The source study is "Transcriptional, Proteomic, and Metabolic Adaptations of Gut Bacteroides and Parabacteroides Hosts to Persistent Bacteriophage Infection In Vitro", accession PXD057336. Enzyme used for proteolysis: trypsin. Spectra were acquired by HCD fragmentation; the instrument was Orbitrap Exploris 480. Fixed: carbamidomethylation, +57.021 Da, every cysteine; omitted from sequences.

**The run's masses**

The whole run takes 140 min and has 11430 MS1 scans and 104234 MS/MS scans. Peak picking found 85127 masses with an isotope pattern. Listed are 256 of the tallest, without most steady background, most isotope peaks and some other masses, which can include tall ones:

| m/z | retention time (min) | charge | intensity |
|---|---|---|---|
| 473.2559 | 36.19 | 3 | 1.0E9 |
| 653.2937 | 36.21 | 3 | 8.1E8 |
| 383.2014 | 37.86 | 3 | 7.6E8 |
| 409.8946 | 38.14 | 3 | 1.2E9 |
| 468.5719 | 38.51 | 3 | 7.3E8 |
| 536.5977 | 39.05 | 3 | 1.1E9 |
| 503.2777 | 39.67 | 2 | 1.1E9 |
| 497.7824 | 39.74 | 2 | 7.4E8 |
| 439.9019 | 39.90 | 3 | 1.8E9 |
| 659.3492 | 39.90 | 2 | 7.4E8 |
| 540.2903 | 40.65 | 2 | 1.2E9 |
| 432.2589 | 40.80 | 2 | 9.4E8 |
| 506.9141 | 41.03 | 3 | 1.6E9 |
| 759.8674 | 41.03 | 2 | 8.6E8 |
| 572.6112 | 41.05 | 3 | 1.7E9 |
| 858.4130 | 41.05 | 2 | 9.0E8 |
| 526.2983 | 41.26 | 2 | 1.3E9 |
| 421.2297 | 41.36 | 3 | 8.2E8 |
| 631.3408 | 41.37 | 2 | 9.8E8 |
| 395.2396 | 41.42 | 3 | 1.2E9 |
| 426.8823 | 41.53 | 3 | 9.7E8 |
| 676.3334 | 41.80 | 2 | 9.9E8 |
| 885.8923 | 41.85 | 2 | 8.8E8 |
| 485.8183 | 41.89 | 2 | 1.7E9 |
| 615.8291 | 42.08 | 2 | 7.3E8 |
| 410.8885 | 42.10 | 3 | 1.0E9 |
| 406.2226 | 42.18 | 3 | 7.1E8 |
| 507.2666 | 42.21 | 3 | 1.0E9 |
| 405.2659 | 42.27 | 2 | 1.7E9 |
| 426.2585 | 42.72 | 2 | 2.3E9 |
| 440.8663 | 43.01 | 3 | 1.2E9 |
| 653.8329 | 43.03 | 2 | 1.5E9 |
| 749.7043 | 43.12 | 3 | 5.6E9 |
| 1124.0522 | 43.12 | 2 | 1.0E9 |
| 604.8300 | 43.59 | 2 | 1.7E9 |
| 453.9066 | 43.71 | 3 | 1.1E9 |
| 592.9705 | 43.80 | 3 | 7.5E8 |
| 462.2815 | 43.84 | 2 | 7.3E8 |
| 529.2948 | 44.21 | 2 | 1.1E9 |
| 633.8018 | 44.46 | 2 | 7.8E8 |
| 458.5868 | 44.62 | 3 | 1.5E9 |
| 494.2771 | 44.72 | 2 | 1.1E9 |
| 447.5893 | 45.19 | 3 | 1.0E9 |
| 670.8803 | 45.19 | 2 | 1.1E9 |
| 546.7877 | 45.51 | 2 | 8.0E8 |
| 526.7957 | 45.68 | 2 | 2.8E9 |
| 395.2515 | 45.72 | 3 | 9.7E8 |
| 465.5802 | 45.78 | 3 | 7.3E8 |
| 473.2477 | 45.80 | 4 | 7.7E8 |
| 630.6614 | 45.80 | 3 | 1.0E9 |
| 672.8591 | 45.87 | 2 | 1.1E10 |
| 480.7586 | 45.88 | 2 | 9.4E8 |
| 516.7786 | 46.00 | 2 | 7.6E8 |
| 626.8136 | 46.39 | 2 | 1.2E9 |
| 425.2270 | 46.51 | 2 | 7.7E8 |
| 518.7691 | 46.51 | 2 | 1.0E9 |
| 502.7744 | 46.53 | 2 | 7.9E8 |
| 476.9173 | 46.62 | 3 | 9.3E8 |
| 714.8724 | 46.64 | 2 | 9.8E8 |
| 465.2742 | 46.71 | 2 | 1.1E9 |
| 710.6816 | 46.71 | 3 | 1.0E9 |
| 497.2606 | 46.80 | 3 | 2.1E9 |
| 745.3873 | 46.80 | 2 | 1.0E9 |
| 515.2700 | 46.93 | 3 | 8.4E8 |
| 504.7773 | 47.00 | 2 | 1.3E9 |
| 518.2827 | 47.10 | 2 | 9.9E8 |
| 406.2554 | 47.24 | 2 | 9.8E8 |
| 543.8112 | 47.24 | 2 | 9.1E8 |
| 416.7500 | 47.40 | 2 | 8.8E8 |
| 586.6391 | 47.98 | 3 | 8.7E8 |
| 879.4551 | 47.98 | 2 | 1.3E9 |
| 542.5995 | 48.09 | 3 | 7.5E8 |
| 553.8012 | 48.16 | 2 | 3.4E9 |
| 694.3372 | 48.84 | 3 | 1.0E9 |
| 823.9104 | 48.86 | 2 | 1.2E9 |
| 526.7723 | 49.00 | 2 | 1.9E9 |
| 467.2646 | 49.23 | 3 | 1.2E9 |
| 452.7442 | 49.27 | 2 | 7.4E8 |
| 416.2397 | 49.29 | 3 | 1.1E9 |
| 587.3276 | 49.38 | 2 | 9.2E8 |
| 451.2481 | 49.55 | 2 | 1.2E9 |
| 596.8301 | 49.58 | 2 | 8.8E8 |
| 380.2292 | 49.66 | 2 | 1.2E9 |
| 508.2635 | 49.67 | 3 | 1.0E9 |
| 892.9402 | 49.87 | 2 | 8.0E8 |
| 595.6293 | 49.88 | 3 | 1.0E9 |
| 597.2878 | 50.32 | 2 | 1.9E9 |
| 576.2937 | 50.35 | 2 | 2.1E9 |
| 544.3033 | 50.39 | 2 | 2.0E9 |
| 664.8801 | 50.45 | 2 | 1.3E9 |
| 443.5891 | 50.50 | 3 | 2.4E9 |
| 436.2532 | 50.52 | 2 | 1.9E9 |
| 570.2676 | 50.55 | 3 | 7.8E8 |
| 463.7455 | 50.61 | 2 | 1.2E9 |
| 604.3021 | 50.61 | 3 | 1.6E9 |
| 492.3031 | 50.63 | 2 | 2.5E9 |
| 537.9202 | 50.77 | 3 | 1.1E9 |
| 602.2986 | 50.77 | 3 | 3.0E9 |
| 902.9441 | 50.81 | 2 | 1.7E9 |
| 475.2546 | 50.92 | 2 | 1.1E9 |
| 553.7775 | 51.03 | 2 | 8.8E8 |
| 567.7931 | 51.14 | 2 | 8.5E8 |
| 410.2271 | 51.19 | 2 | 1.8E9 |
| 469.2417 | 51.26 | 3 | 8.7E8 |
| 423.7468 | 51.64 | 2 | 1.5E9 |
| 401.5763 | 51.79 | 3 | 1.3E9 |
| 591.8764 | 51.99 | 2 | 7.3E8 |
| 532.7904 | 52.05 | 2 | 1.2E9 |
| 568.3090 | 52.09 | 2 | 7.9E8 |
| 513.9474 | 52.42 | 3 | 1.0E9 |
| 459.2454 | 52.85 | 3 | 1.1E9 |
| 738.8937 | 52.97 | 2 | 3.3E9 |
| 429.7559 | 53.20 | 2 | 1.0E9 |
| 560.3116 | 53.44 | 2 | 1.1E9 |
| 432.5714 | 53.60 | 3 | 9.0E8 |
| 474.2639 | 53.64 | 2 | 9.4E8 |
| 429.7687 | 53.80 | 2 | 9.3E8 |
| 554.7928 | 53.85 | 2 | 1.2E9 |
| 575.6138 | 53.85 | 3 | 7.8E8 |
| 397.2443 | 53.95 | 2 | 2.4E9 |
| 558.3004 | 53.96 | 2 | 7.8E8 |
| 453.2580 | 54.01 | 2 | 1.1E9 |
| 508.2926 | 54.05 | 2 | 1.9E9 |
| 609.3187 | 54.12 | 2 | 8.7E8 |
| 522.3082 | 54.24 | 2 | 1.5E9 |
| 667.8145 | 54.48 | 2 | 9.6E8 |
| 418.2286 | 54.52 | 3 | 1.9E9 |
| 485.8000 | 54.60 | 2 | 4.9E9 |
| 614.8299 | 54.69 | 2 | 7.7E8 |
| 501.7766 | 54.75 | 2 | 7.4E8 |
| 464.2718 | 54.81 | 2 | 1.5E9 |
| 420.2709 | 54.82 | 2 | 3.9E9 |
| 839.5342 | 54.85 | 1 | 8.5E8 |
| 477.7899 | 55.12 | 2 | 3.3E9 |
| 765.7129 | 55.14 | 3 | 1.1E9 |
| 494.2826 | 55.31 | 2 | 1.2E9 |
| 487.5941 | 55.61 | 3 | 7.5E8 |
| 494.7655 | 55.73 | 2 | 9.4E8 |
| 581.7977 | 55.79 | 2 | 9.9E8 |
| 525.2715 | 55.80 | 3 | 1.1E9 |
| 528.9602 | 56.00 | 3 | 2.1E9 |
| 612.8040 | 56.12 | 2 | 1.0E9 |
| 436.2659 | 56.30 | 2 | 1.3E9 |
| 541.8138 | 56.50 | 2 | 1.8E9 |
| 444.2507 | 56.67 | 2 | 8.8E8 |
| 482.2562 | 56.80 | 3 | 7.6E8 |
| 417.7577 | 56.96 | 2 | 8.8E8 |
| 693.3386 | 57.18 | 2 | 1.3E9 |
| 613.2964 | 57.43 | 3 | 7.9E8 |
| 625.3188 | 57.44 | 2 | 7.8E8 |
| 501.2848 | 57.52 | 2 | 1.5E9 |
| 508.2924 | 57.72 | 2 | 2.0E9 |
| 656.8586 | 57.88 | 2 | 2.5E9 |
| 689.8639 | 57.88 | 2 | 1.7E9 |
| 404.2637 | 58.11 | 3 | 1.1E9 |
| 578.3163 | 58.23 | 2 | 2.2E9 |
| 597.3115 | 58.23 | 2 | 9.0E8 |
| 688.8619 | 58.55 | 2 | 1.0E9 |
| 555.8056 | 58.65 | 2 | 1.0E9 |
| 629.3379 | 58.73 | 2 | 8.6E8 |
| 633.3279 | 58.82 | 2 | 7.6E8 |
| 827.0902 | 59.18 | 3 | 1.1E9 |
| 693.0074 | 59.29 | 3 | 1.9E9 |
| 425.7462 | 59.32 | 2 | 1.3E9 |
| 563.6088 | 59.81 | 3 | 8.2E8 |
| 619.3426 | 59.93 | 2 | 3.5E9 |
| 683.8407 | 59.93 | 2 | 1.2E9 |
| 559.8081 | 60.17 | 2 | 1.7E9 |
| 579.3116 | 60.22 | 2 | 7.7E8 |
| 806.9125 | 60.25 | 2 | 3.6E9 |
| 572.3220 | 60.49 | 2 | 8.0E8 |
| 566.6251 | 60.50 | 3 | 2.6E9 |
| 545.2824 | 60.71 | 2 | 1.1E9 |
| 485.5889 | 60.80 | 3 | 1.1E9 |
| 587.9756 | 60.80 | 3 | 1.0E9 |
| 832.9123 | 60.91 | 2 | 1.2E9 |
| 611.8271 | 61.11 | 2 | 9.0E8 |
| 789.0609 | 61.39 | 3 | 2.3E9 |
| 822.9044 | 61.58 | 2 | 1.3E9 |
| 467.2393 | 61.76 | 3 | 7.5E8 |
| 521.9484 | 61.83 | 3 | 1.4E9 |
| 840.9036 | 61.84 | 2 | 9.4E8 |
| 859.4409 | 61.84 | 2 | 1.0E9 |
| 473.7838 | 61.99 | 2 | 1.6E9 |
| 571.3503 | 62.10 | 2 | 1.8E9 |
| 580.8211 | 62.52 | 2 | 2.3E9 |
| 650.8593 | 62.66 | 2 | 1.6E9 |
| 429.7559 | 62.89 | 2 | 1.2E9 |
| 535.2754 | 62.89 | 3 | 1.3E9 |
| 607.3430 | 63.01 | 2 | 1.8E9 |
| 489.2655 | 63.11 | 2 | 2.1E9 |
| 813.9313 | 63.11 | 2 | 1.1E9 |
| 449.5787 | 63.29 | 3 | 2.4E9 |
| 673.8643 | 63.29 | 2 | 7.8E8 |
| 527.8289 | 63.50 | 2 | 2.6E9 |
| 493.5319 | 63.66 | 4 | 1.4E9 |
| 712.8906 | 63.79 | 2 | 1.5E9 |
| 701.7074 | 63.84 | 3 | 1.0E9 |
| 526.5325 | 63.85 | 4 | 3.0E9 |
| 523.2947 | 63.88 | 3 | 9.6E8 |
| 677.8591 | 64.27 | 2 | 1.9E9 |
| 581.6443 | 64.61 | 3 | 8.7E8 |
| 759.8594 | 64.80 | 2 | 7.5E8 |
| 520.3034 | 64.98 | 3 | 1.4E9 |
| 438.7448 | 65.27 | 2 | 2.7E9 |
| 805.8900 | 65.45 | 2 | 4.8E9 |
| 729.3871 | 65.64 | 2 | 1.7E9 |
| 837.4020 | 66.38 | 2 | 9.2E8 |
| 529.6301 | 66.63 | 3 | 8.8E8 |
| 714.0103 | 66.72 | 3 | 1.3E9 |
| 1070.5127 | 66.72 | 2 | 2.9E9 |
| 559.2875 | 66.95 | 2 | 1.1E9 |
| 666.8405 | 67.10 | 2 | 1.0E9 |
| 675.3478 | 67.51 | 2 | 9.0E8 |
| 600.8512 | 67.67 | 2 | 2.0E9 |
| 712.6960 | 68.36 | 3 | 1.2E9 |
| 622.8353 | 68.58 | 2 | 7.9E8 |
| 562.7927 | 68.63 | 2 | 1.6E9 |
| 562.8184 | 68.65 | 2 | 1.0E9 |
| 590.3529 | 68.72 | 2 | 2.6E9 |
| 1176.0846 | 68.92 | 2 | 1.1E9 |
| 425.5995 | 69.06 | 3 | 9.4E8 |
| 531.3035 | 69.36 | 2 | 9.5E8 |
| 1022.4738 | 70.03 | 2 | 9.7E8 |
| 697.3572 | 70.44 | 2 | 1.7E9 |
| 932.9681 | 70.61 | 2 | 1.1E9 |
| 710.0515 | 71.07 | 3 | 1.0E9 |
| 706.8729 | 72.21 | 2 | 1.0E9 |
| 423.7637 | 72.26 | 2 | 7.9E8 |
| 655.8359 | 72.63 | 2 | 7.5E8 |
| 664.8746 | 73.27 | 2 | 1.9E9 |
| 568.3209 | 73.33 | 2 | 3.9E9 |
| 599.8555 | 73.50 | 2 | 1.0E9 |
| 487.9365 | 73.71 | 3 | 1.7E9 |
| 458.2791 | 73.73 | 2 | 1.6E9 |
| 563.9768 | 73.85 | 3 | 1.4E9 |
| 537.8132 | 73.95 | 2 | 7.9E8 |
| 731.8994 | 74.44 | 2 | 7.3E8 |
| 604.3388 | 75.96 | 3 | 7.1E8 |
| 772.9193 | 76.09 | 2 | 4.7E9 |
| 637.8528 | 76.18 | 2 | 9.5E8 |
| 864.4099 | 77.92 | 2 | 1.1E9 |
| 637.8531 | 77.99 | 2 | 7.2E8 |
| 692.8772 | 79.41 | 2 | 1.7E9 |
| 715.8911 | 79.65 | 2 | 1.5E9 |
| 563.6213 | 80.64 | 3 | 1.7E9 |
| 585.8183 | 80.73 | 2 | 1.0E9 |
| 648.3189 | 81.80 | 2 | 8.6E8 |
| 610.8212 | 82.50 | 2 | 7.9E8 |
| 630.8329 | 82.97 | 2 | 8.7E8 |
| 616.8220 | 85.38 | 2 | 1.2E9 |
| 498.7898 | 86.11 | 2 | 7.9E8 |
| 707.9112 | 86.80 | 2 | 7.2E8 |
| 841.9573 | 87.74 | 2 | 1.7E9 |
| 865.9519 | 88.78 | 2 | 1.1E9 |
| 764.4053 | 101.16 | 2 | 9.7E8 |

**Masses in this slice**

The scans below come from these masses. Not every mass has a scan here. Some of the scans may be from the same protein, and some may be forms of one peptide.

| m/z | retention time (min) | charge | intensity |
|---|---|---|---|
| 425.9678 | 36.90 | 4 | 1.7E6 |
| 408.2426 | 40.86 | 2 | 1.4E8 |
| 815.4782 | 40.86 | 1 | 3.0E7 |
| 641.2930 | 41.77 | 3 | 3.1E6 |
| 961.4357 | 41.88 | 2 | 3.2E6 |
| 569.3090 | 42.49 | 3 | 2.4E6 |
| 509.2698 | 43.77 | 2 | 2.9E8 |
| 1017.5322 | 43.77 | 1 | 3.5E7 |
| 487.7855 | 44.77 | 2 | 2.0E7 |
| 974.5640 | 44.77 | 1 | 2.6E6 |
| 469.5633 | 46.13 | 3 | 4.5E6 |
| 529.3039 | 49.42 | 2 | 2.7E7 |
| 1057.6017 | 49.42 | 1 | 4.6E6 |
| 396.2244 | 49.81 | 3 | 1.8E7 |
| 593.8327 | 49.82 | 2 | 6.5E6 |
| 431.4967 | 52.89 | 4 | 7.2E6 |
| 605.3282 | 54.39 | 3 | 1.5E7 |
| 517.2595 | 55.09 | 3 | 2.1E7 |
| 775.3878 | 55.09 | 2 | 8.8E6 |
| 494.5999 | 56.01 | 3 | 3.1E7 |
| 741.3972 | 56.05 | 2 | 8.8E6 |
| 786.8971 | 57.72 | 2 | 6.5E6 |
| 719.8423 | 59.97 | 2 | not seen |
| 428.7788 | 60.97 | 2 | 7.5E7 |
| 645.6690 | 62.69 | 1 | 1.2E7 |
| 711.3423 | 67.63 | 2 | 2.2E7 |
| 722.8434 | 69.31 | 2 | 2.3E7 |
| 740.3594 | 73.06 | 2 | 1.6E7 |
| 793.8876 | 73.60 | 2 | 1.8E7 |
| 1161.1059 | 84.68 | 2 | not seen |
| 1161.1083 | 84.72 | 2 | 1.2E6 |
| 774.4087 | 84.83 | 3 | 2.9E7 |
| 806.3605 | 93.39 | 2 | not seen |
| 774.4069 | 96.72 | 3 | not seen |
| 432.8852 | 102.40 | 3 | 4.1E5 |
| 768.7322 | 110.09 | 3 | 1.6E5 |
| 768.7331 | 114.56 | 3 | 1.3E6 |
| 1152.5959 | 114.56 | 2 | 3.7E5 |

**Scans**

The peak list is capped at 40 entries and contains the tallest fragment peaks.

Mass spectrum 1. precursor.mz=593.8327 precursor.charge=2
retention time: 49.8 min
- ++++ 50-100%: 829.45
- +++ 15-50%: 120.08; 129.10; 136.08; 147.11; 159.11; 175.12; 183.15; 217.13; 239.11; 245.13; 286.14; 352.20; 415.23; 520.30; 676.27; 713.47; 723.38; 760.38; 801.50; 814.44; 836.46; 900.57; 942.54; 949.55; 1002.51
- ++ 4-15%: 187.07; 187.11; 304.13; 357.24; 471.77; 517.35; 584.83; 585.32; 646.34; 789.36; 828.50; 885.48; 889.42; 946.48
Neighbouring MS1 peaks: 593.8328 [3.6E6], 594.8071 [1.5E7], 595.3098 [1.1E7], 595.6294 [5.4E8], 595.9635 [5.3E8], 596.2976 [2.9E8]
Peak annotations: 120.08 imm F, 129.10 y1-H2O, 147.11 y1, 217.13 a2, 245.13 b2, 415.23 y7 2+, 471.77 y8 2+, 520.30 y9 2+, 584.83 precursor-H2O 2+, 585.32 precursor-NH3 2+, 829.45 y7, 942.54 y8
Best candidate: FPLPVRDQSK [good, 90%]
Further peaks fit a co-eluting peptide: SVLENPDSISK (2+), giving 187.11 b2, 646.34 y6, 760.38 y7, 889.42 y8, 1002.51 y9

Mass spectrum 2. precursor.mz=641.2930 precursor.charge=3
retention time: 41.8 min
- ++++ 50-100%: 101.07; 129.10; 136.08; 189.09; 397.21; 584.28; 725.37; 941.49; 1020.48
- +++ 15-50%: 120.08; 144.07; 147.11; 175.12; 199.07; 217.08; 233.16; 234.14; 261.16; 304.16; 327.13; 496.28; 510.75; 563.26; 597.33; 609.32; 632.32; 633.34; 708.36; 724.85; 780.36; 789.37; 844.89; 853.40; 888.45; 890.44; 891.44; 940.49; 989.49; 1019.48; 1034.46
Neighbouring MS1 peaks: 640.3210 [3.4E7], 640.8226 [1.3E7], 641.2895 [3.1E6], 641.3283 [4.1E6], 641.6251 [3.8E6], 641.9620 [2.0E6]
Peak annotations: 101.07 imm Q, 129.10 y1-H2O, 136.08 imm Y, 147.11 y1, 189.09 a2, 199.07 b2-H2O, 217.08 b2, 234.14 y2, 327.13 b3-H2O, 397.21 y3, 496.28 y4, 597.33 y5, 708.36 y6-NH3, 724.85 y12 2+, 780.36 y13-H2O 2+, 789.37 y13 2+, 844.89 y14-NH3 2+, 853.40 y14 2+, 888.45 y7, 989.49 y8
Best candidate: DTQESDKETYQTVYSK [firm, 99%]

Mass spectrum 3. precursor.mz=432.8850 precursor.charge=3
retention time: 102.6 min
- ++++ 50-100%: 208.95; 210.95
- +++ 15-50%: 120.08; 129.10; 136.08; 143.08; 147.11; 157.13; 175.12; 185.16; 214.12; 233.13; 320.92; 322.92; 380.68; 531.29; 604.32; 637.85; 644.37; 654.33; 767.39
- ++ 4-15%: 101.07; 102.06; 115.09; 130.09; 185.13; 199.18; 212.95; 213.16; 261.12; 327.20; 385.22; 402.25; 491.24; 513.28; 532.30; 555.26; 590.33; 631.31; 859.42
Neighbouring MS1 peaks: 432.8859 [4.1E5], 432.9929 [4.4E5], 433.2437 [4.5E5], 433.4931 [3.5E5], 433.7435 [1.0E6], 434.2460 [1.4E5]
Peak annotations: none made
Best candidate: unknown

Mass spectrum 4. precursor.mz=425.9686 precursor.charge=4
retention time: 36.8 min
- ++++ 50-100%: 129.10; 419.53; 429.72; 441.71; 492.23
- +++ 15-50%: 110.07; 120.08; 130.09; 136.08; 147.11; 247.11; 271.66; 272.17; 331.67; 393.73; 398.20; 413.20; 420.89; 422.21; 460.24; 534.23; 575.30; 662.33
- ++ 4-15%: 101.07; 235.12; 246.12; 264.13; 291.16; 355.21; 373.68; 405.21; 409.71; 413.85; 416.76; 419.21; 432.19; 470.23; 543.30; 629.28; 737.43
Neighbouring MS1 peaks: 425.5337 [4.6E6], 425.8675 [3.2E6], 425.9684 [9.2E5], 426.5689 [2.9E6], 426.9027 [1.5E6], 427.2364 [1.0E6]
Peak annotations: 110.07 imm H, 129.10 y1-H2O, 130.09 y1-NH3, 136.08 imm Y, 147.11 y1, 373.68 y6 2+, 422.21 y7 2+, 429.72 b7 2+
Best candidate: SRTELRDPHANYNK [tentative, 60%]

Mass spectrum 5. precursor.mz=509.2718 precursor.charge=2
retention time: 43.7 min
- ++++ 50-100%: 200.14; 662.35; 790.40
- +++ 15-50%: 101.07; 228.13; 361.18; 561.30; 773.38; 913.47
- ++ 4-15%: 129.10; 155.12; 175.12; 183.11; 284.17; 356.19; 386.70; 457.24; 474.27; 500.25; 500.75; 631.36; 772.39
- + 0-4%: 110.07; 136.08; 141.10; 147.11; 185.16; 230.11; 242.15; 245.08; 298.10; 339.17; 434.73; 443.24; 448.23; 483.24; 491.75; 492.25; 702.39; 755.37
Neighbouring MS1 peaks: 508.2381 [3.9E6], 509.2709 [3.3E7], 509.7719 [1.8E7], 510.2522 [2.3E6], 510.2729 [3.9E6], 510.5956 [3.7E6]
Peak annotations: 101.07 imm Q, 175.12 y1, 200.14 a2, 228.13 b2, 230.11 internal QT, 242.15 internal LQ, 339.17 b3-NH3, 356.19 b3, 361.18 y3, 386.70 y7-H2O 2+, 443.24 y8-H2O 2+, 457.24 b4, 474.27 y4, 561.30 y5, 662.35 y6, 772.39 y7-H2O, 773.38 y7-NH3, 790.40 y7
Best candidate: NLQTSLGER [firm, 99%]

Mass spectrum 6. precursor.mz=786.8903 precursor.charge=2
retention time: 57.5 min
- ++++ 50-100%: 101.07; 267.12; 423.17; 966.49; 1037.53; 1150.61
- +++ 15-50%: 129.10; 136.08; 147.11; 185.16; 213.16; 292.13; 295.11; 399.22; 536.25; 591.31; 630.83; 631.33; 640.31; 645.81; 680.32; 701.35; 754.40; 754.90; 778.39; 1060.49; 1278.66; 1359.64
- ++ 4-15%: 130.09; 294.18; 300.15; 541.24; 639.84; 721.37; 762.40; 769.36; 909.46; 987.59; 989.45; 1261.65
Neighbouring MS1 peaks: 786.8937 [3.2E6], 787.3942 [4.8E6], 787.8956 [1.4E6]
Peak annotations: 101.07 imm Q, 129.10 y1-H2O, 130.09 y1-NH3, 136.08 imm Y, 147.11 y1, 267.12 a2, 292.13 internal YQ, 295.11 b2, 423.17 b3, 536.25 b4, 630.83 y12-H2O 2+, 631.33 y12-NH3 2+, 639.84 y12 2+, 721.37 y13 2+, 762.40 y7, 909.46 y8, 966.49 y9, 1037.53 y10, 1150.61 y11, 1261.65 y12-NH3, 1278.66 y12
Best candidate: MYQLAGFDEATAKK [firm, 99%]
Further peaks fit a co-eluting peptide: VLADLAM(+15.99)NHPEAFK (2+), giving 213.16 b2, 294.18 y2, 399.22 b4, 591.31 y5, 989.45 y8, 1060.49 y9, 1359.64 y12

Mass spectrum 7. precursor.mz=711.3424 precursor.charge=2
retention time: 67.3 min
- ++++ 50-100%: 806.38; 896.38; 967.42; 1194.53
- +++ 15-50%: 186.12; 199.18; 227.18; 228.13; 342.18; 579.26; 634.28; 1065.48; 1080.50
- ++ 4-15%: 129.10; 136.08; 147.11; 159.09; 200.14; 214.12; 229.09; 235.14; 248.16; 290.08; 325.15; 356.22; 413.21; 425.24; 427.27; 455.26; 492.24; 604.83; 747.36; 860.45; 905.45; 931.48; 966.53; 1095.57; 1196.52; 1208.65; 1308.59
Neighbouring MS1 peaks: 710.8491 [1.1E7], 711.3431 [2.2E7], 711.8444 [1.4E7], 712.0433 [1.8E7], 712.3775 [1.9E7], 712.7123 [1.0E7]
Peak annotations: 129.10 y1-H2O, 147.11 y1, 159.09 imm W, 200.14 a2, 228.13 b2, 229.09 internal NN, 248.16 y2, 325.15 b3-NH3, 342.18 b3, 413.21 internal NNLA, 427.27 a4, 455.26 b4, 579.26 y5, 896.38 y7, 967.42 y8, 1080.50 y9, 1308.59 y11
Best candidate: INNLAWMSDETK [firm, 99%]
Further peaks fit a co-eluting peptide: IIECVPNFSEGR (2+), giving 227.18 b2, 356.22 b3, 806.38 y7, 905.45 y8, 1065.48 y9

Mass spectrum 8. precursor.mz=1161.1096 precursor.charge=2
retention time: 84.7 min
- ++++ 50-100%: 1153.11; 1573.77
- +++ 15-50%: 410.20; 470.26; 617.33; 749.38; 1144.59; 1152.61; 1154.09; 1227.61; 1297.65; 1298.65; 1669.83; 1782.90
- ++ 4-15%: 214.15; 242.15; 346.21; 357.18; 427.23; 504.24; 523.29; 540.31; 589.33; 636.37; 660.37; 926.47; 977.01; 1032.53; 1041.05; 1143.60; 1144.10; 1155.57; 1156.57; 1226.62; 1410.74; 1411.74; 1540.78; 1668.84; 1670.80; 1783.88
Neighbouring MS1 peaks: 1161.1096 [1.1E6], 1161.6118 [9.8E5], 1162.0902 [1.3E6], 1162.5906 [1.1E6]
Peak annotations: 214.15 a2, 242.15 b2, 346.21 y3, 410.20 b4-NH3, 427.23 b4, 523.29 b5-NH3, 540.31 b5, 589.33 y6, 636.37 b6-NH3, 660.37 y7, 926.47 y9, 1155.57 y11, 1156.57 y11 M+1, 1226.62 y12, 1297.65 y13, 1298.65 y13 M+1, 1410.74 y14
Best candidate: QIQGLIEELAATQHEAGSVAQK [firm, 99%]

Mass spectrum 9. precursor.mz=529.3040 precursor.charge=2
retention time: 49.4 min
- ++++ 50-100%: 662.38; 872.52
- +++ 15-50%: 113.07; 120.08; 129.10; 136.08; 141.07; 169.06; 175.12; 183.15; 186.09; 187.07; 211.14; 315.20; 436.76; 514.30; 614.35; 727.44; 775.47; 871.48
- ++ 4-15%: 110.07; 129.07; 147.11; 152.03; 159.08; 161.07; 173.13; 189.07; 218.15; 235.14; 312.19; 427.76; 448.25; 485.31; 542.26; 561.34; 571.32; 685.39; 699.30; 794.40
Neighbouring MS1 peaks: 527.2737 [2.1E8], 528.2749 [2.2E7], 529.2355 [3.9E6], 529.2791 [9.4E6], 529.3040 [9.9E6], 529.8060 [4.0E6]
Peak annotations: 169.06 b2-NH3, 175.12 y1, 183.15 internal PI-CO, 186.09 b2, 211.14 internal PI, 312.19 internal PIT, 427.76 y8-H2O 2+, 436.76 y8 2+, 448.25 y4, 561.34 y5, 662.38 y6, 775.47 y7, 872.52 y8
Best candidate: GQPITLTATR [firm, 99%]

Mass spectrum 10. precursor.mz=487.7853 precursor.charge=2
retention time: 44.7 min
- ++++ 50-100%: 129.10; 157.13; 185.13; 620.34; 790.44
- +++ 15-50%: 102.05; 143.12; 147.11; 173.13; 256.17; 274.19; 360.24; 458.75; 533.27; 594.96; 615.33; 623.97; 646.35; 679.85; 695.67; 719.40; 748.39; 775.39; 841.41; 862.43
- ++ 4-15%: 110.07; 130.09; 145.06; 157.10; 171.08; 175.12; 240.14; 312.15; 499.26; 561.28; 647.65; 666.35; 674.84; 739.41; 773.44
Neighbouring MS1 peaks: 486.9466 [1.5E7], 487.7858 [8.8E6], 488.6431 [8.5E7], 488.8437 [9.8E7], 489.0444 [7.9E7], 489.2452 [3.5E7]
Peak annotations: 129.10 internal VG-CO, 157.10 internal VG, 157.13 a2, 175.12 y1, 185.13 b2, 256.17 b3, 274.19 y2, 620.34 y6, 719.40 y7, 790.44 y8
Best candidate: AIAVGTTSVR [firm, 99%]

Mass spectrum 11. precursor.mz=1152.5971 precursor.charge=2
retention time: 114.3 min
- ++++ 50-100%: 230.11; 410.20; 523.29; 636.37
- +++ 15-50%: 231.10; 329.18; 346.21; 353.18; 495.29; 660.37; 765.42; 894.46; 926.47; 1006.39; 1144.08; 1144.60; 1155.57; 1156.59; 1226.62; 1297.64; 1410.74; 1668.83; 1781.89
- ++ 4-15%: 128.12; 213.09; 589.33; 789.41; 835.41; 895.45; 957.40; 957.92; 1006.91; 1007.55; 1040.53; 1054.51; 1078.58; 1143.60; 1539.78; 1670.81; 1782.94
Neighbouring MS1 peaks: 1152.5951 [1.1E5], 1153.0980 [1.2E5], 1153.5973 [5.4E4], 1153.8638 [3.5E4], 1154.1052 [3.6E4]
Relative to scan 8, this peptide measures about 17.03 Da lighter. The peaks in common include scan 8's y3, y6, y7, y9, y11, y12, y13 and y14. Shifted by that mass: scan 8's b4 to 410.20, b5 to 523.29.
Peak annotations: 230.11 internal TQ, 329.18 y3-NH3, 346.21 y3, 353.18 b3, 410.20 b4, 495.29 a5, 523.29 b5, 589.33 y6, 636.37 b6, 660.37 y7, 765.42 b7, 789.41 y8, 894.46 b8, 926.47 y9, 1007.55 b9, 1040.53 y20 2+, 1054.51 y10, 1078.58 b10, 1143.60 precursor-H2O 2+, 1144.08 precursor-NH3 2+, 1155.57 y11, 1226.62 y12, 1297.64 y13, 1410.74 y14, 1539.78 y15, 1668.83 y16, 1781.89 y17
Best candidate: (-17.03)-QIQGLIEELAATQHEAGSVAQK [firm, 99%]

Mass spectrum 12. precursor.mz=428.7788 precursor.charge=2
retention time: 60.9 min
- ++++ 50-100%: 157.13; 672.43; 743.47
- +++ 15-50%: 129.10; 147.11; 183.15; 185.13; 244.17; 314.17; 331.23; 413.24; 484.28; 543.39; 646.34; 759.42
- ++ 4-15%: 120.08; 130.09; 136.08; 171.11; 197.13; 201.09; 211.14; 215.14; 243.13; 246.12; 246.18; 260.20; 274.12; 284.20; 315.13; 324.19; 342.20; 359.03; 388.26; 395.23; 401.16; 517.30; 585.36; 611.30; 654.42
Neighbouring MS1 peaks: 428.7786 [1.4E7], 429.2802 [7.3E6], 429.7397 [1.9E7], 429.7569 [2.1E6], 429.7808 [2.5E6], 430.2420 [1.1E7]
Peak annotations: none made
Best candidate: none found

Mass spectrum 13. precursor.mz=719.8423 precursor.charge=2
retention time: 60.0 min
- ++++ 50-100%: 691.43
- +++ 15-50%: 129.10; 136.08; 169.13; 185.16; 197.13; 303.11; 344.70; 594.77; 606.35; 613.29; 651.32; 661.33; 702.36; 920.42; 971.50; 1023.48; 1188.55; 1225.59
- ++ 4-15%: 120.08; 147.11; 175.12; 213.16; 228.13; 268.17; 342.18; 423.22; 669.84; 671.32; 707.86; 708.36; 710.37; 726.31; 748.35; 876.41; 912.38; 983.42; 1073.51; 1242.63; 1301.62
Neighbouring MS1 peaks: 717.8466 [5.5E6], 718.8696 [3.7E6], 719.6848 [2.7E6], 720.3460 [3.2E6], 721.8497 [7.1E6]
Peak annotations: 129.10 y1-H2O, 147.11 y1, 228.13 b2, 342.18 b3, 912.38 y7, 983.42 y8
Best candidate: INNLAWM(+15.99)SDETK selected as M+1 [good, 90%]

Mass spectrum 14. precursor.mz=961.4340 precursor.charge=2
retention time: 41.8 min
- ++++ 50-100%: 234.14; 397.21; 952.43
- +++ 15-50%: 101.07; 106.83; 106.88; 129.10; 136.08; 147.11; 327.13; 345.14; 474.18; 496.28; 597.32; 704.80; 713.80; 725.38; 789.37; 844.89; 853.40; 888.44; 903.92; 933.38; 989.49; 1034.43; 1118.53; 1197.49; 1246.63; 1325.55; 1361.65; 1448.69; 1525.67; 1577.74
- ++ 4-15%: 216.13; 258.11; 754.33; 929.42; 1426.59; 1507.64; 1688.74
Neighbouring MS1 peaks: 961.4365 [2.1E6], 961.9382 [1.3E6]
The same neutral mass as scan 2, at another charge and at about the same time. The peaks in common include that scan's y2, y3, y4, y5, y7, y8, y13 2+ and y14 2+.
Peak annotations: 101.07 imm Q, 129.10 y1-H2O, 136.08 imm Y, 147.11 y1, 216.13 y2-H2O, 234.14 y2, 258.11 internal QE, 327.13 b3-H2O, 345.14 b3, 397.21 y3, 474.18 b4, 496.28 y4, 597.32 y5, 704.80 b12-H2O 2+, 713.80 b12 2+, 725.38 y6, 754.33 b13-H2O 2+, 789.37 y13 2+, 844.89 y14-NH3 2+, 853.40 y14 2+, 888.44 y7, 903.92 y15 2+, 933.38 b8, 952.43 precursor-H2O 2+, 989.49 y8, 1034.43 b9, 1118.53 y9, 1197.49 b10, 1246.63 y10, 1325.55 b11, 1361.65 y11, 1426.59 b12, 1448.69 y12, 1507.64 b13-H2O, 1525.67 b13, 1577.74 y13, 1688.74 b14
Best candidate: DTQESDKETYQTVYSK [firm, 99%]

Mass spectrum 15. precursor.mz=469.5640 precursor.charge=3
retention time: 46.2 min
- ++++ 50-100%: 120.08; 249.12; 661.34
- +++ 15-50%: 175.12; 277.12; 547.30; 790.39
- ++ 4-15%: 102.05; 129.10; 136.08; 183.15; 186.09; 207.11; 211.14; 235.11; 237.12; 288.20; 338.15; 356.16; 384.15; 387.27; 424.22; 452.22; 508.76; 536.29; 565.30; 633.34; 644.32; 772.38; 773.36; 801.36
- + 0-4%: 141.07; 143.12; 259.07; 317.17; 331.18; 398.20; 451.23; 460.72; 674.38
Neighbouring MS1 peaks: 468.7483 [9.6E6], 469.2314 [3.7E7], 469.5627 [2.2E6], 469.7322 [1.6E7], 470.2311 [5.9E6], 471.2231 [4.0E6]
Peak annotations: none made
Best candidate: no reliable match

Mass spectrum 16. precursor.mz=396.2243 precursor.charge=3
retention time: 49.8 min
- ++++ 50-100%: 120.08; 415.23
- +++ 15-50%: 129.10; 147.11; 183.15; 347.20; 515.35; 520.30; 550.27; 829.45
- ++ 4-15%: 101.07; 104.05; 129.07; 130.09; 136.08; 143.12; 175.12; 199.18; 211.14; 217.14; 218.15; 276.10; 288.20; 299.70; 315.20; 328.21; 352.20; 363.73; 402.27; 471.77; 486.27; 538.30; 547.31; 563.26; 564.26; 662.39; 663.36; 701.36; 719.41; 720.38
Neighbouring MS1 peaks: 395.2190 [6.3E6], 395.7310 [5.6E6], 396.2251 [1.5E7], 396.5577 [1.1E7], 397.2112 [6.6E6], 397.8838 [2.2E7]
The same neutral mass as scan 1, at another charge and at about the same time. Shared peaks include scan 1's y1, y7, y7 2+, y8 2+ and y9 2+.
Peak annotations: 101.07 imm Q, 120.08 imm F, 129.10 y1-H2O, 130.09 y1-NH3, 147.11 y1, 183.15 internal PL-CO, 211.14 internal PL, 217.14 a2, 347.20 y9 3+, 415.23 y7 2+, 471.77 y8 2+, 520.30 y9 2+, 829.45 y7
Best candidate: FPLPVRDQSK [good, 90%]
Further peaks fit a co-eluting peptide: AGM(+15.99)IALAK (2+), giving 129.07 b2, 218.15 y2, 276.10 b3, 402.27 y4, 515.35 y5, 662.39 y6, 719.41 y7

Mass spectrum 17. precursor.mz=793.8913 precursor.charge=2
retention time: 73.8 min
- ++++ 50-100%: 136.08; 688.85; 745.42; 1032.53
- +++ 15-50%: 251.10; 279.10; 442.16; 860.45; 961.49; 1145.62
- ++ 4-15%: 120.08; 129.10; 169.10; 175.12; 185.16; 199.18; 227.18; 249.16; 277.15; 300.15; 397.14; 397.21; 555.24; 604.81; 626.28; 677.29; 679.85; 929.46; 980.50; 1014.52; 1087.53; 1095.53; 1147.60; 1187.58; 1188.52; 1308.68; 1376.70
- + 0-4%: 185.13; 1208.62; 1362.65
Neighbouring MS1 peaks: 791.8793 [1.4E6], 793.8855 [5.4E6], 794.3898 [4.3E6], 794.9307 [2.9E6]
Peak annotations: 136.08 imm Y, 175.12 y1, 185.13 internal LA, 249.16 internal YL-CO, 251.10 a2, 277.15 internal YL, 279.10 b2, 442.16 b3, 555.24 b4, 626.28 b5, 745.42 y7, 860.45 y8, 961.49 y9, 1014.52 y10-H2O, 1032.53 y10, 1145.62 y11, 1308.68 y12
Best candidate: DYYLATDPSTTAIR [firm, 99%]

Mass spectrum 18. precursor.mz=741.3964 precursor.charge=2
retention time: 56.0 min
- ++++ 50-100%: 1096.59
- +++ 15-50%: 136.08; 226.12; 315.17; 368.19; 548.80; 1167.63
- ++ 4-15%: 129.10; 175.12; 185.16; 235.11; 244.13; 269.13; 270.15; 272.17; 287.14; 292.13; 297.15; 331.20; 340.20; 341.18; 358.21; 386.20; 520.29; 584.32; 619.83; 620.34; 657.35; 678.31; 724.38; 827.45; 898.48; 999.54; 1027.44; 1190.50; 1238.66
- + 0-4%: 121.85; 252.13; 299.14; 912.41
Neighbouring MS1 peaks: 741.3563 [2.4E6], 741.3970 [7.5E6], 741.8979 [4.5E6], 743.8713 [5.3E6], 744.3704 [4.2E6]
Peak annotations: 175.12 y1, 226.12 b3-H2O, 244.13 b3, 252.13 internal APT-H2O, 270.15 internal APT, 272.17 y2, 297.15 b4-H2O, 315.17 b4, 341.18 internal AAPT, 358.21 a5, 368.19 b5-H2O, 386.20 b5, 520.29 y4, 548.80 y10 2+, 584.32 y11 2+, 619.83 y12 2+, 620.34 y12 2+ M+1, 657.35 y5, 827.45 y7, 898.48 y8, 999.54 y9, 1096.59 y10, 1167.63 y11, 1238.66 y12
Best candidate: GSVAAPTAGLHFTPR [firm, 99%]

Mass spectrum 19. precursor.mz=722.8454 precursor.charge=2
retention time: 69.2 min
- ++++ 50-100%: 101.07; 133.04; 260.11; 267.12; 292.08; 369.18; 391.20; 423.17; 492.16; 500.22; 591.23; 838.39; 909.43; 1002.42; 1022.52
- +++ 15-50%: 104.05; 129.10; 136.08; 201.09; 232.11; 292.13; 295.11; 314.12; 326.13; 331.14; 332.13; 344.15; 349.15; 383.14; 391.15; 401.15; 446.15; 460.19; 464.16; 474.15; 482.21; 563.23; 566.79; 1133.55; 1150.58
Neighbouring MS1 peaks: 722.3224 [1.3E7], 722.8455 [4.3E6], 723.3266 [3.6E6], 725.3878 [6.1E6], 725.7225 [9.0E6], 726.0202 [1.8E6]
Compared with scan 6, this peptide measures about 128.09 Da lighter. Shared peaks include that scan's b2 and b3. Moved by the same mass: scan 6's y9 to 838.39 (y8 here), y10 to 909.43 (y9 here), y11 to 1022.52 (y10 here), y12 to 1150.58 (y11 here).
Peak annotations: 101.07 imm Q, 104.05 imm M, 129.10 y1-H2O, 136.08 imm Y, 267.12 a2, 295.11 b2, 423.17 b3, 566.79 y11-H2O 2+, 838.39 y8, 909.43 y9, 1022.52 y10, 1133.55 y11-NH3, 1150.58 y11
Best candidate: MYQLAGFDEATAK [good, 90%]

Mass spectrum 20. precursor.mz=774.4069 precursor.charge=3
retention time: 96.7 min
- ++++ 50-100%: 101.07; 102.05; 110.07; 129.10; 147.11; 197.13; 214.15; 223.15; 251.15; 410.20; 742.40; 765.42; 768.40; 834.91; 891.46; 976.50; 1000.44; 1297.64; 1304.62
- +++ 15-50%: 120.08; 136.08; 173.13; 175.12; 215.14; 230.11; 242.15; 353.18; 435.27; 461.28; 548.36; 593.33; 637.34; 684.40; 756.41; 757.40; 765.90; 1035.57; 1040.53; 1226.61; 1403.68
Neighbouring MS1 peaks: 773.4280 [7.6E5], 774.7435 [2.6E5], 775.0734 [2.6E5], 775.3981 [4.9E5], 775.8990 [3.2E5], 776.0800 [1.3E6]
The same neutral mass as scan 8, in a different charge state, but 12 min later. Recurring here: scan 8's b2, y12 and y13.
Peak annotations: 101.07 a1, 102.05 imm E, 110.07 imm H, 129.10 y1-H2O, 147.11 y1, 214.15 a2, 230.11 internal TQ, 242.15 b2, 353.18 b3-NH3, 410.20 b4-NH3, 765.42 b7-NH3, 768.40 precursor-H2O 3+, 834.91 y16 2+, 891.46 y17 2+, 976.50 y19 2+, 1040.53 y20 2+, 1226.61 y12, 1297.64 y13
Best candidate: QIQGLIEELAATQHEAGSVAQK [good, 90%]

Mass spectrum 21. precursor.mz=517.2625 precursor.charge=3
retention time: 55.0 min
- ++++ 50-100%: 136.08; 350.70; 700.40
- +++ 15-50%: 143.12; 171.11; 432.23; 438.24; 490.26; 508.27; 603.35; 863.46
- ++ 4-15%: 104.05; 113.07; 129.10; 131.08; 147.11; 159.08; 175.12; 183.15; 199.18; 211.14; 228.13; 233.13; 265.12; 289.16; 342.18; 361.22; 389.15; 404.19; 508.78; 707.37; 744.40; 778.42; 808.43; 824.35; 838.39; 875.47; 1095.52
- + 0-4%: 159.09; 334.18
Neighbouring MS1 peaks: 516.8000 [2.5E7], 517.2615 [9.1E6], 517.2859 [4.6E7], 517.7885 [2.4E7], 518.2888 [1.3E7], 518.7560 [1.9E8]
Compared with scan 7, the neutral mass is about 128.10 Da heavier. The peaks in common include that scan's b2, b3 and y1. Moved by the same mass: scan 7's y5 to 707.37 (y6 here), y8 to 1095.52 (y9 here).
Peak annotations: 104.05 imm M, 129.10 y1-H2O, 147.11 y1, 159.09 imm W, 228.13 b2, 342.18 b3, 438.24 b4-NH3, 707.37 y6, 838.39 y7, 1095.52 y9
Best candidate: INNLAWMSDETKK [good, 90%]

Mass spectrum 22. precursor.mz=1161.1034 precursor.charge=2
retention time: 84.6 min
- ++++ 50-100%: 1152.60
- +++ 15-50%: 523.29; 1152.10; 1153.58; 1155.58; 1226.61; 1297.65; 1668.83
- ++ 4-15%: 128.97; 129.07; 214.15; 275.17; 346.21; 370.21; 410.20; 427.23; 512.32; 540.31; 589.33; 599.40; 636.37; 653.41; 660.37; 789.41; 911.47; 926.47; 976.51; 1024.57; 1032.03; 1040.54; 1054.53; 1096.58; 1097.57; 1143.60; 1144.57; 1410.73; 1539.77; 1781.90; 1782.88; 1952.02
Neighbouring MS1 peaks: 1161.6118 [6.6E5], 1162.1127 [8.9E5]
The same neutral mass as scan 20, at another charge, but 12 min earlier. Shared peaks include that scan's y12, y13, y19 2+ and y20 2+.
Peak annotations: 214.15 a2, 275.17 y2, 346.21 y3, 370.21 b3, 410.20 b4-NH3, 427.23 b4, 512.32 a5, 523.29 b5-NH3, 540.31 b5, 589.33 y6, 636.37 b6-NH3, 660.37 y7, 789.41 y8, 911.47 b8, 926.47 y9, 976.51 y19 2+, 1024.57 b9, 1032.03 y20-NH3 2+, 1040.54 y20 2+, 1054.53 y10, 1152.10 precursor-H2O 2+, 1152.60 precursor-NH3 2+, 1155.58 y11, 1226.61 y12, 1297.65 y13, 1410.73 y14, 1539.77 y15, 1668.83 y16, 1781.90 y17, 1952.02 y19
Best candidate: QIQGLIEELAATQHEAGSVAQK [firm, 99%]

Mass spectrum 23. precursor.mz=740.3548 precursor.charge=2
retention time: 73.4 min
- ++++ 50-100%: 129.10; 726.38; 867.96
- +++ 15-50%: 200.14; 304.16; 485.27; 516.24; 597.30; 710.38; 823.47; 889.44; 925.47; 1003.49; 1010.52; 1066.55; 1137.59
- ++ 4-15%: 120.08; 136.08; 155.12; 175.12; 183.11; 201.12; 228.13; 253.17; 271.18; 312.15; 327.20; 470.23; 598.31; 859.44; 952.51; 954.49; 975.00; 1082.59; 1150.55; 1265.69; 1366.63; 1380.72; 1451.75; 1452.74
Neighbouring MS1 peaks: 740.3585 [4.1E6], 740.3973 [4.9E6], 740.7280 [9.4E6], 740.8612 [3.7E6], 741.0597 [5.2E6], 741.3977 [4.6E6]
Peak annotations: 120.08 imm F, 136.08 imm Y, 175.12 y1, 183.11 b2-H2O, 201.12 b2, 304.16 y2, 312.15 b3-H2O, 516.24 y4, 726.38 y6, 889.44 y7, 1003.49 y8, 1150.55 y9, 1366.63 y11
Best candidate: ISEFNYPLPDER [good, 90%]
Further peaks fit a co-eluting peptide: AKAVDPSVADKANELISTYAR (3+), giving 200.14 b2, 271.18 b3, 485.27 b5, 597.30 y5, 710.38 y6, 823.47 y7, 952.51 y8, 954.49 b10, 1066.55 y9, 1082.59 b11, 1137.59 y10, 1265.69 y11, 1380.72 y12, 1451.75 y13

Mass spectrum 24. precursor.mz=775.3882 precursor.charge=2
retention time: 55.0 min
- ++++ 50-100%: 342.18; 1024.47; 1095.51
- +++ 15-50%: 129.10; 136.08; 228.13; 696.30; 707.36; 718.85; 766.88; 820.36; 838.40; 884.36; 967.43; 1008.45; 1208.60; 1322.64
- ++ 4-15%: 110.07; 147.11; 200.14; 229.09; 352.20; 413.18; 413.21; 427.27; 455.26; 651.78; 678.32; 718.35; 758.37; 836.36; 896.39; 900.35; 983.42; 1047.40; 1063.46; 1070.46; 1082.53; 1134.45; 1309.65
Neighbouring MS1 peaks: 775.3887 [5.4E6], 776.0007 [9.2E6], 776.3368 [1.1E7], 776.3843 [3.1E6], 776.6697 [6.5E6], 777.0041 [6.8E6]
Same neutral mass as scan 21, at another charge and at about the same time. The peaks in common include that scan's b2, b3, y1, y6, y7 and y9.
Peak annotations: 129.10 y1-H2O, 147.11 y1, 200.14 a2, 228.13 b2, 229.09 internal NN, 342.18 b3, 427.27 a4, 455.26 b4, 707.36 y6, 718.85 y12 2+, 766.88 precursor-NH3 2+, 838.40 y7, 1024.47 y8, 1095.51 y9, 1208.60 y10, 1322.64 y11
Best candidate: INNLAWMSDETKK [firm, 99%]
Further peaks fit a co-eluting peptide: TLHPDNM(+15.99)AAGPASYGMTDTM(+15.99)GR (3+), giving 352.20 b3, 678.32 b6, 696.30 y6, 884.36 y8, 896.39 b8, 967.43 b9, 1134.45 y10

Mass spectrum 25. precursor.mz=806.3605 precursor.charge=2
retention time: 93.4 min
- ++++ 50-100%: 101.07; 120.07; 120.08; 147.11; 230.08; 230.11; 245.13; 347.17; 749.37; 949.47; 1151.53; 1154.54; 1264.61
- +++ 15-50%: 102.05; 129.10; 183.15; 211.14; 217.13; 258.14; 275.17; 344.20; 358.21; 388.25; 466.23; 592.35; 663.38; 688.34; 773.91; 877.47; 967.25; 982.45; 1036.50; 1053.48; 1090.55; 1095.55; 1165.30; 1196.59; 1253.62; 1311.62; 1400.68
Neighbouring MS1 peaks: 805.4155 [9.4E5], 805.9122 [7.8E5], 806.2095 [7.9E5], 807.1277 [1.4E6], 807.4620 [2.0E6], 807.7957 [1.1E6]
Peak annotations: none made
Best candidate: unknown

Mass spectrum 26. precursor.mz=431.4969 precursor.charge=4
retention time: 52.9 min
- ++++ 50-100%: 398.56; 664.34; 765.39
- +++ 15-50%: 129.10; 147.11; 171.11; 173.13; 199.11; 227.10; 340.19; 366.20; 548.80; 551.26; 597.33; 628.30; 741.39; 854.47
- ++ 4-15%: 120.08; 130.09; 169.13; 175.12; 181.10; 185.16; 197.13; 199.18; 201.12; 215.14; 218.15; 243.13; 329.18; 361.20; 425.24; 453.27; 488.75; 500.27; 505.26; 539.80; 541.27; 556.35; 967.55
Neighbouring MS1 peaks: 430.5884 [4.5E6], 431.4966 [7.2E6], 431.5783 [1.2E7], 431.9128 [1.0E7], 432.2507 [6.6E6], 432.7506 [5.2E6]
Against scan 18, the neutral mass is about 241.18 Da heavier. Shared peaks include scan 18's y1 and y10 2+. Moved by the same mass: that scan's b4 to 556.35 (b6 here).
Peak annotations: 120.08 imm F, 175.12 y1, 329.18 y5 2+, 366.20 y10 3+, 500.27 y9 2+, 539.80 y10-H2O 2+, 548.80 y10 2+, 556.35 b6, 741.39 y15 2+
Best candidate: IKGSVAAPTAGLHFTPR [good, 90%]
Further peaks fit a co-eluting peptide: VPEILLSGHEAK (3+), giving 147.11 y1, 197.13 b2, 218.15 y2, 541.27 y5, 628.30 y6, 854.47 y8, 967.55 y9

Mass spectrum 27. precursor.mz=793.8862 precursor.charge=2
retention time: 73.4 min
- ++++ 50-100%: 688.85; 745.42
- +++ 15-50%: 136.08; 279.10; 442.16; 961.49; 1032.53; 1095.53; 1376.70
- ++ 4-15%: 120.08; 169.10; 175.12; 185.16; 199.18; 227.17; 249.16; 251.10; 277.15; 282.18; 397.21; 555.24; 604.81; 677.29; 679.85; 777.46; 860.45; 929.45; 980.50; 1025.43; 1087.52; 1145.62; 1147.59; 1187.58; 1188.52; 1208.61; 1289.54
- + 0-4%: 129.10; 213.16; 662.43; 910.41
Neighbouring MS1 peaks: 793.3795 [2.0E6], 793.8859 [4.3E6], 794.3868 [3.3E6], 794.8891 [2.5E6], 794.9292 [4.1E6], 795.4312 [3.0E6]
Same precursor as scan 17 and at about the same time. Shared peaks include scan 17's b3, b4, y1, y7, y8, y9, y10 and y11.
Peak annotations: 136.08 imm Y, 175.12 y1, 249.16 internal YL-CO, 251.10 a2, 277.15 internal YL, 279.10 b2, 442.16 b3, 555.24 b4, 745.42 y7, 860.45 y8, 961.49 y9, 1032.53 y10, 1145.62 y11
Best candidate: DYYLATDPSTTAIR [firm, 99%]

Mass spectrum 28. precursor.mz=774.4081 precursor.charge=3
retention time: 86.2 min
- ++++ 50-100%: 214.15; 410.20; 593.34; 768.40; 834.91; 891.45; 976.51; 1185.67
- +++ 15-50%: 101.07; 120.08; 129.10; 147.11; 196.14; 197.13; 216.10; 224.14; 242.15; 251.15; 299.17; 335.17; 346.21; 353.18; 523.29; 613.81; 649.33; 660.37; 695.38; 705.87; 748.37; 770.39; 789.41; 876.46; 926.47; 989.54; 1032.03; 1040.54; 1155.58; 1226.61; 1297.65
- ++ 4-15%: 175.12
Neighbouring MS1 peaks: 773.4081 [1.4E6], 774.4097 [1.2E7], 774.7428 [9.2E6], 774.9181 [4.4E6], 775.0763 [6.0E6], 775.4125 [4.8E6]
Same neutral mass as scan 8, at another charge, but 2 min later. The peaks in common include scan 8's b2, y3, y7, y9, y11, y12 and y13.
Peak annotations: 101.07 a1, 129.10 y1-H2O, 147.11 y1, 214.15 a2, 224.14 b2-H2O, 242.15 b2, 299.17 internal IQG, 346.21 y3, 353.18 b3-NH3, 410.20 b4-NH3, 523.29 b5-NH3, 613.81 y12 2+, 649.33 y13 2+, 660.37 y7, 705.87 y14 2+, 768.40 precursor-H2O 3+, 770.39 y15 2+, 789.41 y8, 834.91 y16 2+, 891.45 y17 2+, 926.47 y9, 976.51 y19 2+, 1032.03 y20-NH3 2+, 1040.54 y20 2+, 1155.58 y11, 1226.61 y12, 1297.65 y13
Best candidate: QIQGLIEELAATQHEAGSVAQK [firm, 99%]
Further peaks fit a co-eluting peptide: SAGFPVIKDLMVDR (2+), giving 175.12 y1, 216.10 b3, 748.37 y6, 876.46 y7, 989.54 y8, 1185.67 y10

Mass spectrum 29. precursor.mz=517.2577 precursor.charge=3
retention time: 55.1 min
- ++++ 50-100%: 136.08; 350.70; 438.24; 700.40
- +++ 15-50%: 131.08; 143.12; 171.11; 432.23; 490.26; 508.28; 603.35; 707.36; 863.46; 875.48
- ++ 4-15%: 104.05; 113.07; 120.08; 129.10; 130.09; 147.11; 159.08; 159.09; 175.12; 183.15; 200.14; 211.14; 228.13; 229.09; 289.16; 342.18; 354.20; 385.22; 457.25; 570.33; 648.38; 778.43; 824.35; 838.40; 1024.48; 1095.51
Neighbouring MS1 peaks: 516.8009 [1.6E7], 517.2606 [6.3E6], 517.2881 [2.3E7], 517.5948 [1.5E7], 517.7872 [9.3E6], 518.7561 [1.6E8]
The same neutral mass as scan 24, in a different charge state and at about the same time. Recurring here: that scan's b2, b3, y1, y6, y7, y8 and y9.
Peak annotations: 104.05 imm M, 129.10 y1-H2O, 130.09 y1-NH3, 147.11 y1, 159.09 imm W, 200.14 a2, 228.13 b2, 342.18 b3, 438.24 b4-NH3, 707.36 y6, 838.40 y7, 1024.48 y8, 1095.51 y9
Best candidate: INNLAWMSDETKK [good, 90%]

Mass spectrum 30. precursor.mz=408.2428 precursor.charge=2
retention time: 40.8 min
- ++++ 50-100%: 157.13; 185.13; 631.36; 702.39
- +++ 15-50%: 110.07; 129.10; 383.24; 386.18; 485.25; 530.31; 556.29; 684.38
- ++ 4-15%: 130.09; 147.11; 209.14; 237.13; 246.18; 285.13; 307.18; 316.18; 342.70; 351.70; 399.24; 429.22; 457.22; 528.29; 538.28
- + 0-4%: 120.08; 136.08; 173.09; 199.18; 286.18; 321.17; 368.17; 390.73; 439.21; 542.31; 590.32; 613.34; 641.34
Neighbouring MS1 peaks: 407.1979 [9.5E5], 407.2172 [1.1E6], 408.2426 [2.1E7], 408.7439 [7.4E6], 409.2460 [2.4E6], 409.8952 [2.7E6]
Peak annotations: 110.07 imm H, 120.08 imm F, 129.10 y1-H2O, 130.09 y1-NH3, 147.11 y1, 157.13 a2, 173.09 internal AT, 185.13 b2, 209.14 internal HV-CO, 237.13 internal HV, 246.18 y2, 285.13 internal FH, 286.18 b3, 307.18 y5-H2O 2+, 316.18 y5 2+, 342.70 y6-H2O 2+, 351.70 y6 2+, 368.17 internal TFH-H2O, 383.24 y3, 386.18 internal TFH, 399.24 precursor-H2O 2+, 485.25 internal TFHV, 530.31 y4, 613.34 y5-H2O, 631.36 y5, 684.38 y6-H2O, 702.39 y6
Best candidate: LATFHVK [firm, 99%]

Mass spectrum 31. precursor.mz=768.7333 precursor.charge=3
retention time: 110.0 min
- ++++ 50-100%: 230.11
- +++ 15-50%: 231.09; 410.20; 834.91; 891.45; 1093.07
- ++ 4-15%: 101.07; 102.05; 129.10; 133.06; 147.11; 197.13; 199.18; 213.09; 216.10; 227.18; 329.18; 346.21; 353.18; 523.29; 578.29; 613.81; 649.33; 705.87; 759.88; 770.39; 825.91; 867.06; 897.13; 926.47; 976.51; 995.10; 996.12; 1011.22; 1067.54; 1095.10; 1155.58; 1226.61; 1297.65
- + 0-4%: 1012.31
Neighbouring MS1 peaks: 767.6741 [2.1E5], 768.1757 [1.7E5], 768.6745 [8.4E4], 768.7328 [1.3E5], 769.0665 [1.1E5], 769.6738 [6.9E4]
The same neutral mass as scan 11, in a different charge state, but 4 min earlier. The peaks in common include scan 11's b3, b4, b5, y3, y9, y11, y12 and y13.
Peak annotations: 101.07 imm Q, 102.05 imm E, 129.10 y1-H2O, 147.11 y1, 197.13 a2, 199.18 internal LI-CO, 216.10 internal AGS, 227.18 internal LI, 230.11 internal TQ, 329.18 y3-NH3, 346.21 y3, 353.18 b3, 410.20 b4, 523.29 b5, 578.29 y11 2+, 613.81 y12 2+, 649.33 y13 2+, 705.87 y14 2+, 770.39 y15 2+, 825.91 y16-H2O 2+, 834.91 y16 2+, 891.45 y17 2+, 926.47 y9, 976.51 y19 2+, 1155.58 y11, 1226.61 y12, 1297.65 y13
Best candidate: (-17.03)-QIQGLIEELAATQHEAGSVAQK [firm, 99%]

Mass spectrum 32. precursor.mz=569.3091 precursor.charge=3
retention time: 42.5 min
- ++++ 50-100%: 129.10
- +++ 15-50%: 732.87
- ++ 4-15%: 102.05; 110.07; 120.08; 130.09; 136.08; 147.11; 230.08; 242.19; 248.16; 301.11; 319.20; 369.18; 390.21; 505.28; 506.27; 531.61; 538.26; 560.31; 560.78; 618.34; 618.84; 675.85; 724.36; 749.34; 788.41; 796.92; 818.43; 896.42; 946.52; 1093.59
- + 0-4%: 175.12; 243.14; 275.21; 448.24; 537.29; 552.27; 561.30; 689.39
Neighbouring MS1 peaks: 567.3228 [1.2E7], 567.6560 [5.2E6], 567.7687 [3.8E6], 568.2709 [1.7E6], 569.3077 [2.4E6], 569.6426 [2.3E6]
Peak annotations: 102.05 imm E, 120.08 imm F, 129.10 y1-H2O, 130.09 y1-NH3, 147.11 y1, 242.19 b2, 248.16 y2, 301.11 internal NDA, 319.20 y3, 448.24 y4, 531.61 y14 3+, 618.34 y11 2+, 618.84 y11 2+ M+1, 675.85 y12 2+, 689.39 y6, 724.36 y13-NH3 2+, 732.87 y13 2+, 788.41 y14-NH3 2+, 796.92 y14 2+, 818.43 y7, 946.52 y8, 1093.59 y9
Best candidate: IKNDAAFKEQIEATK [firm, 99%]

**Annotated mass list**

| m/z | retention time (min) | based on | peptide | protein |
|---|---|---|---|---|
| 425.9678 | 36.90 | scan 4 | SRTELRDPHANYNK (uncertain) | pepO, if the peptide is right |
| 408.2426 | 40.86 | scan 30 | LATFHVK | pepO |
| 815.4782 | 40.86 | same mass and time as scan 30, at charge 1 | LATFHVK | pepO |
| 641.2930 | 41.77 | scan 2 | DTQESDKETYQTVYSK | S-adenosylmethionine:tRNA ribosyltransferase-isomerase (A0A6N2VHS7) |
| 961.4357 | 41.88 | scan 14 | DTQESDKETYQTVYSK | S-adenosylmethionine:tRNA ribosyltransferase-isomerase (A0A6N2VHS7) |
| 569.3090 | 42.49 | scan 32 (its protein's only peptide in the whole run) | IKNDAAFKEQIEATK | rnc (rests on one peptide) |
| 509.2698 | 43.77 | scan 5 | NLQTSLGER | pepO |
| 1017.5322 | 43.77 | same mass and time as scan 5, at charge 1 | NLQTSLGER | pepO |
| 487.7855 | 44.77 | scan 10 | AIAVGTTSVR | S-adenosylmethionine:tRNA ribosyltransferase-isomerase (A0A6N2VHS7) |
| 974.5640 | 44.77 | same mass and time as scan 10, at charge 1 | AIAVGTTSVR | S-adenosylmethionine:tRNA ribosyltransferase-isomerase (A0A6N2VHS7) |
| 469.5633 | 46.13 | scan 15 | not assigned | - |
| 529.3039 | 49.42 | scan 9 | GQPITLTATR | S-adenosylmethionine:tRNA ribosyltransferase-isomerase (A0A6N2VHS7) |
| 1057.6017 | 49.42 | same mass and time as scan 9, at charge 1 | GQPITLTATR | S-adenosylmethionine:tRNA ribosyltransferase-isomerase (A0A6N2VHS7) |
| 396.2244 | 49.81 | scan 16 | FPLPVRDQSK | S-adenosylmethionine:tRNA ribosyltransferase-isomerase (A0A6N2VHS7) |
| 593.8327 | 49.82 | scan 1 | FPLPVRDQSK | S-adenosylmethionine:tRNA ribosyltransferase-isomerase (A0A6N2VHS7) |
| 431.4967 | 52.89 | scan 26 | IKGSVAAPTAGLHFTPR | S-adenosylmethionine:tRNA ribosyltransferase-isomerase (A0A6N2VHS7) |
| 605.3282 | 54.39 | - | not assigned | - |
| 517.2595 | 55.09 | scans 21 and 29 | INNLAWMSDETKK | pepO |
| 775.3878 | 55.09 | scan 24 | INNLAWMSDETKK | pepO |
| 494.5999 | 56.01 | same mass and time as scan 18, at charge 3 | GSVAAPTAGLHFTPR | S-adenosylmethionine:tRNA ribosyltransferase-isomerase (A0A6N2VHS7) |
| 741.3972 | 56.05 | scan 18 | GSVAAPTAGLHFTPR | S-adenosylmethionine:tRNA ribosyltransferase-isomerase (A0A6N2VHS7) |
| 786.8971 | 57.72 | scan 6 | MYQLAGFDEATAKK | pepO |
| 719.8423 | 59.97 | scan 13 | INNLAWM(+15.99)SDETK selected as M+1 | pepO |
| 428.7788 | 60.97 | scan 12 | not assigned | - |
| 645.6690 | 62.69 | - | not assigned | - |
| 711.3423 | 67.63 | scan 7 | INNLAWMSDETK | pepO |
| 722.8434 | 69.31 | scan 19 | MYQLAGFDEATAK | pepO |
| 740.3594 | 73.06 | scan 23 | ISEFNYPLPDER | S-adenosylmethionine:tRNA ribosyltransferase-isomerase (A0A6N2VHS7) |
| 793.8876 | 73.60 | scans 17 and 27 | DYYLATDPSTTAIR | pepO |
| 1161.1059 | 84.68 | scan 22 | QIQGLIEELAATQHEAGSVAQK | pepO |
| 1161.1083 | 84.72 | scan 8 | QIQGLIEELAATQHEAGSVAQK | pepO |
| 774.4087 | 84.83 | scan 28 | QIQGLIEELAATQHEAGSVAQK | pepO |
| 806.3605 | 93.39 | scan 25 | not assigned | - |
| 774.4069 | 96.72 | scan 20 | QIQGLIEELAATQHEAGSVAQK | pepO |
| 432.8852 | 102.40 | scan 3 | not assigned | - |
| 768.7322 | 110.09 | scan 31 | (-17.03)-QIQGLIEELAATQHEAGSVAQK | pepO |
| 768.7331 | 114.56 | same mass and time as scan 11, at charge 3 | (-17.03)-QIQGLIEELAATQHEAGSVAQK | pepO |
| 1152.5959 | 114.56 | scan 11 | (-17.03)-QIQGLIEELAATQHEAGSVAQK | pepO |

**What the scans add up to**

- Scans 1, 2, 9, 10, 14, 16, 18, 23 and 26: 7 peptides of S-adenosylmethionine:tRNA ribosyltransferase-isomerase (queA_1, A0A6N2VHS7, Bacteroides intestinalis). These scans cover residues 18-29, 33-42, 139-148, 188-220 and 279-288 of its 417 residues.
- Scans 5, 6, 7, 8, 11, 13, 17, 19, 20, 21, 22, 24, 27, 28, 29, 30 and 31: 8 peptides of Neutral endopeptidase (pepO, A0A6N2V9W4, Bacteroides intestinalis). These scans cover residues 81-102, 185-198, 208-221, 385-406 and 412-418 of its 678 residues. Scan 4 may belong here too.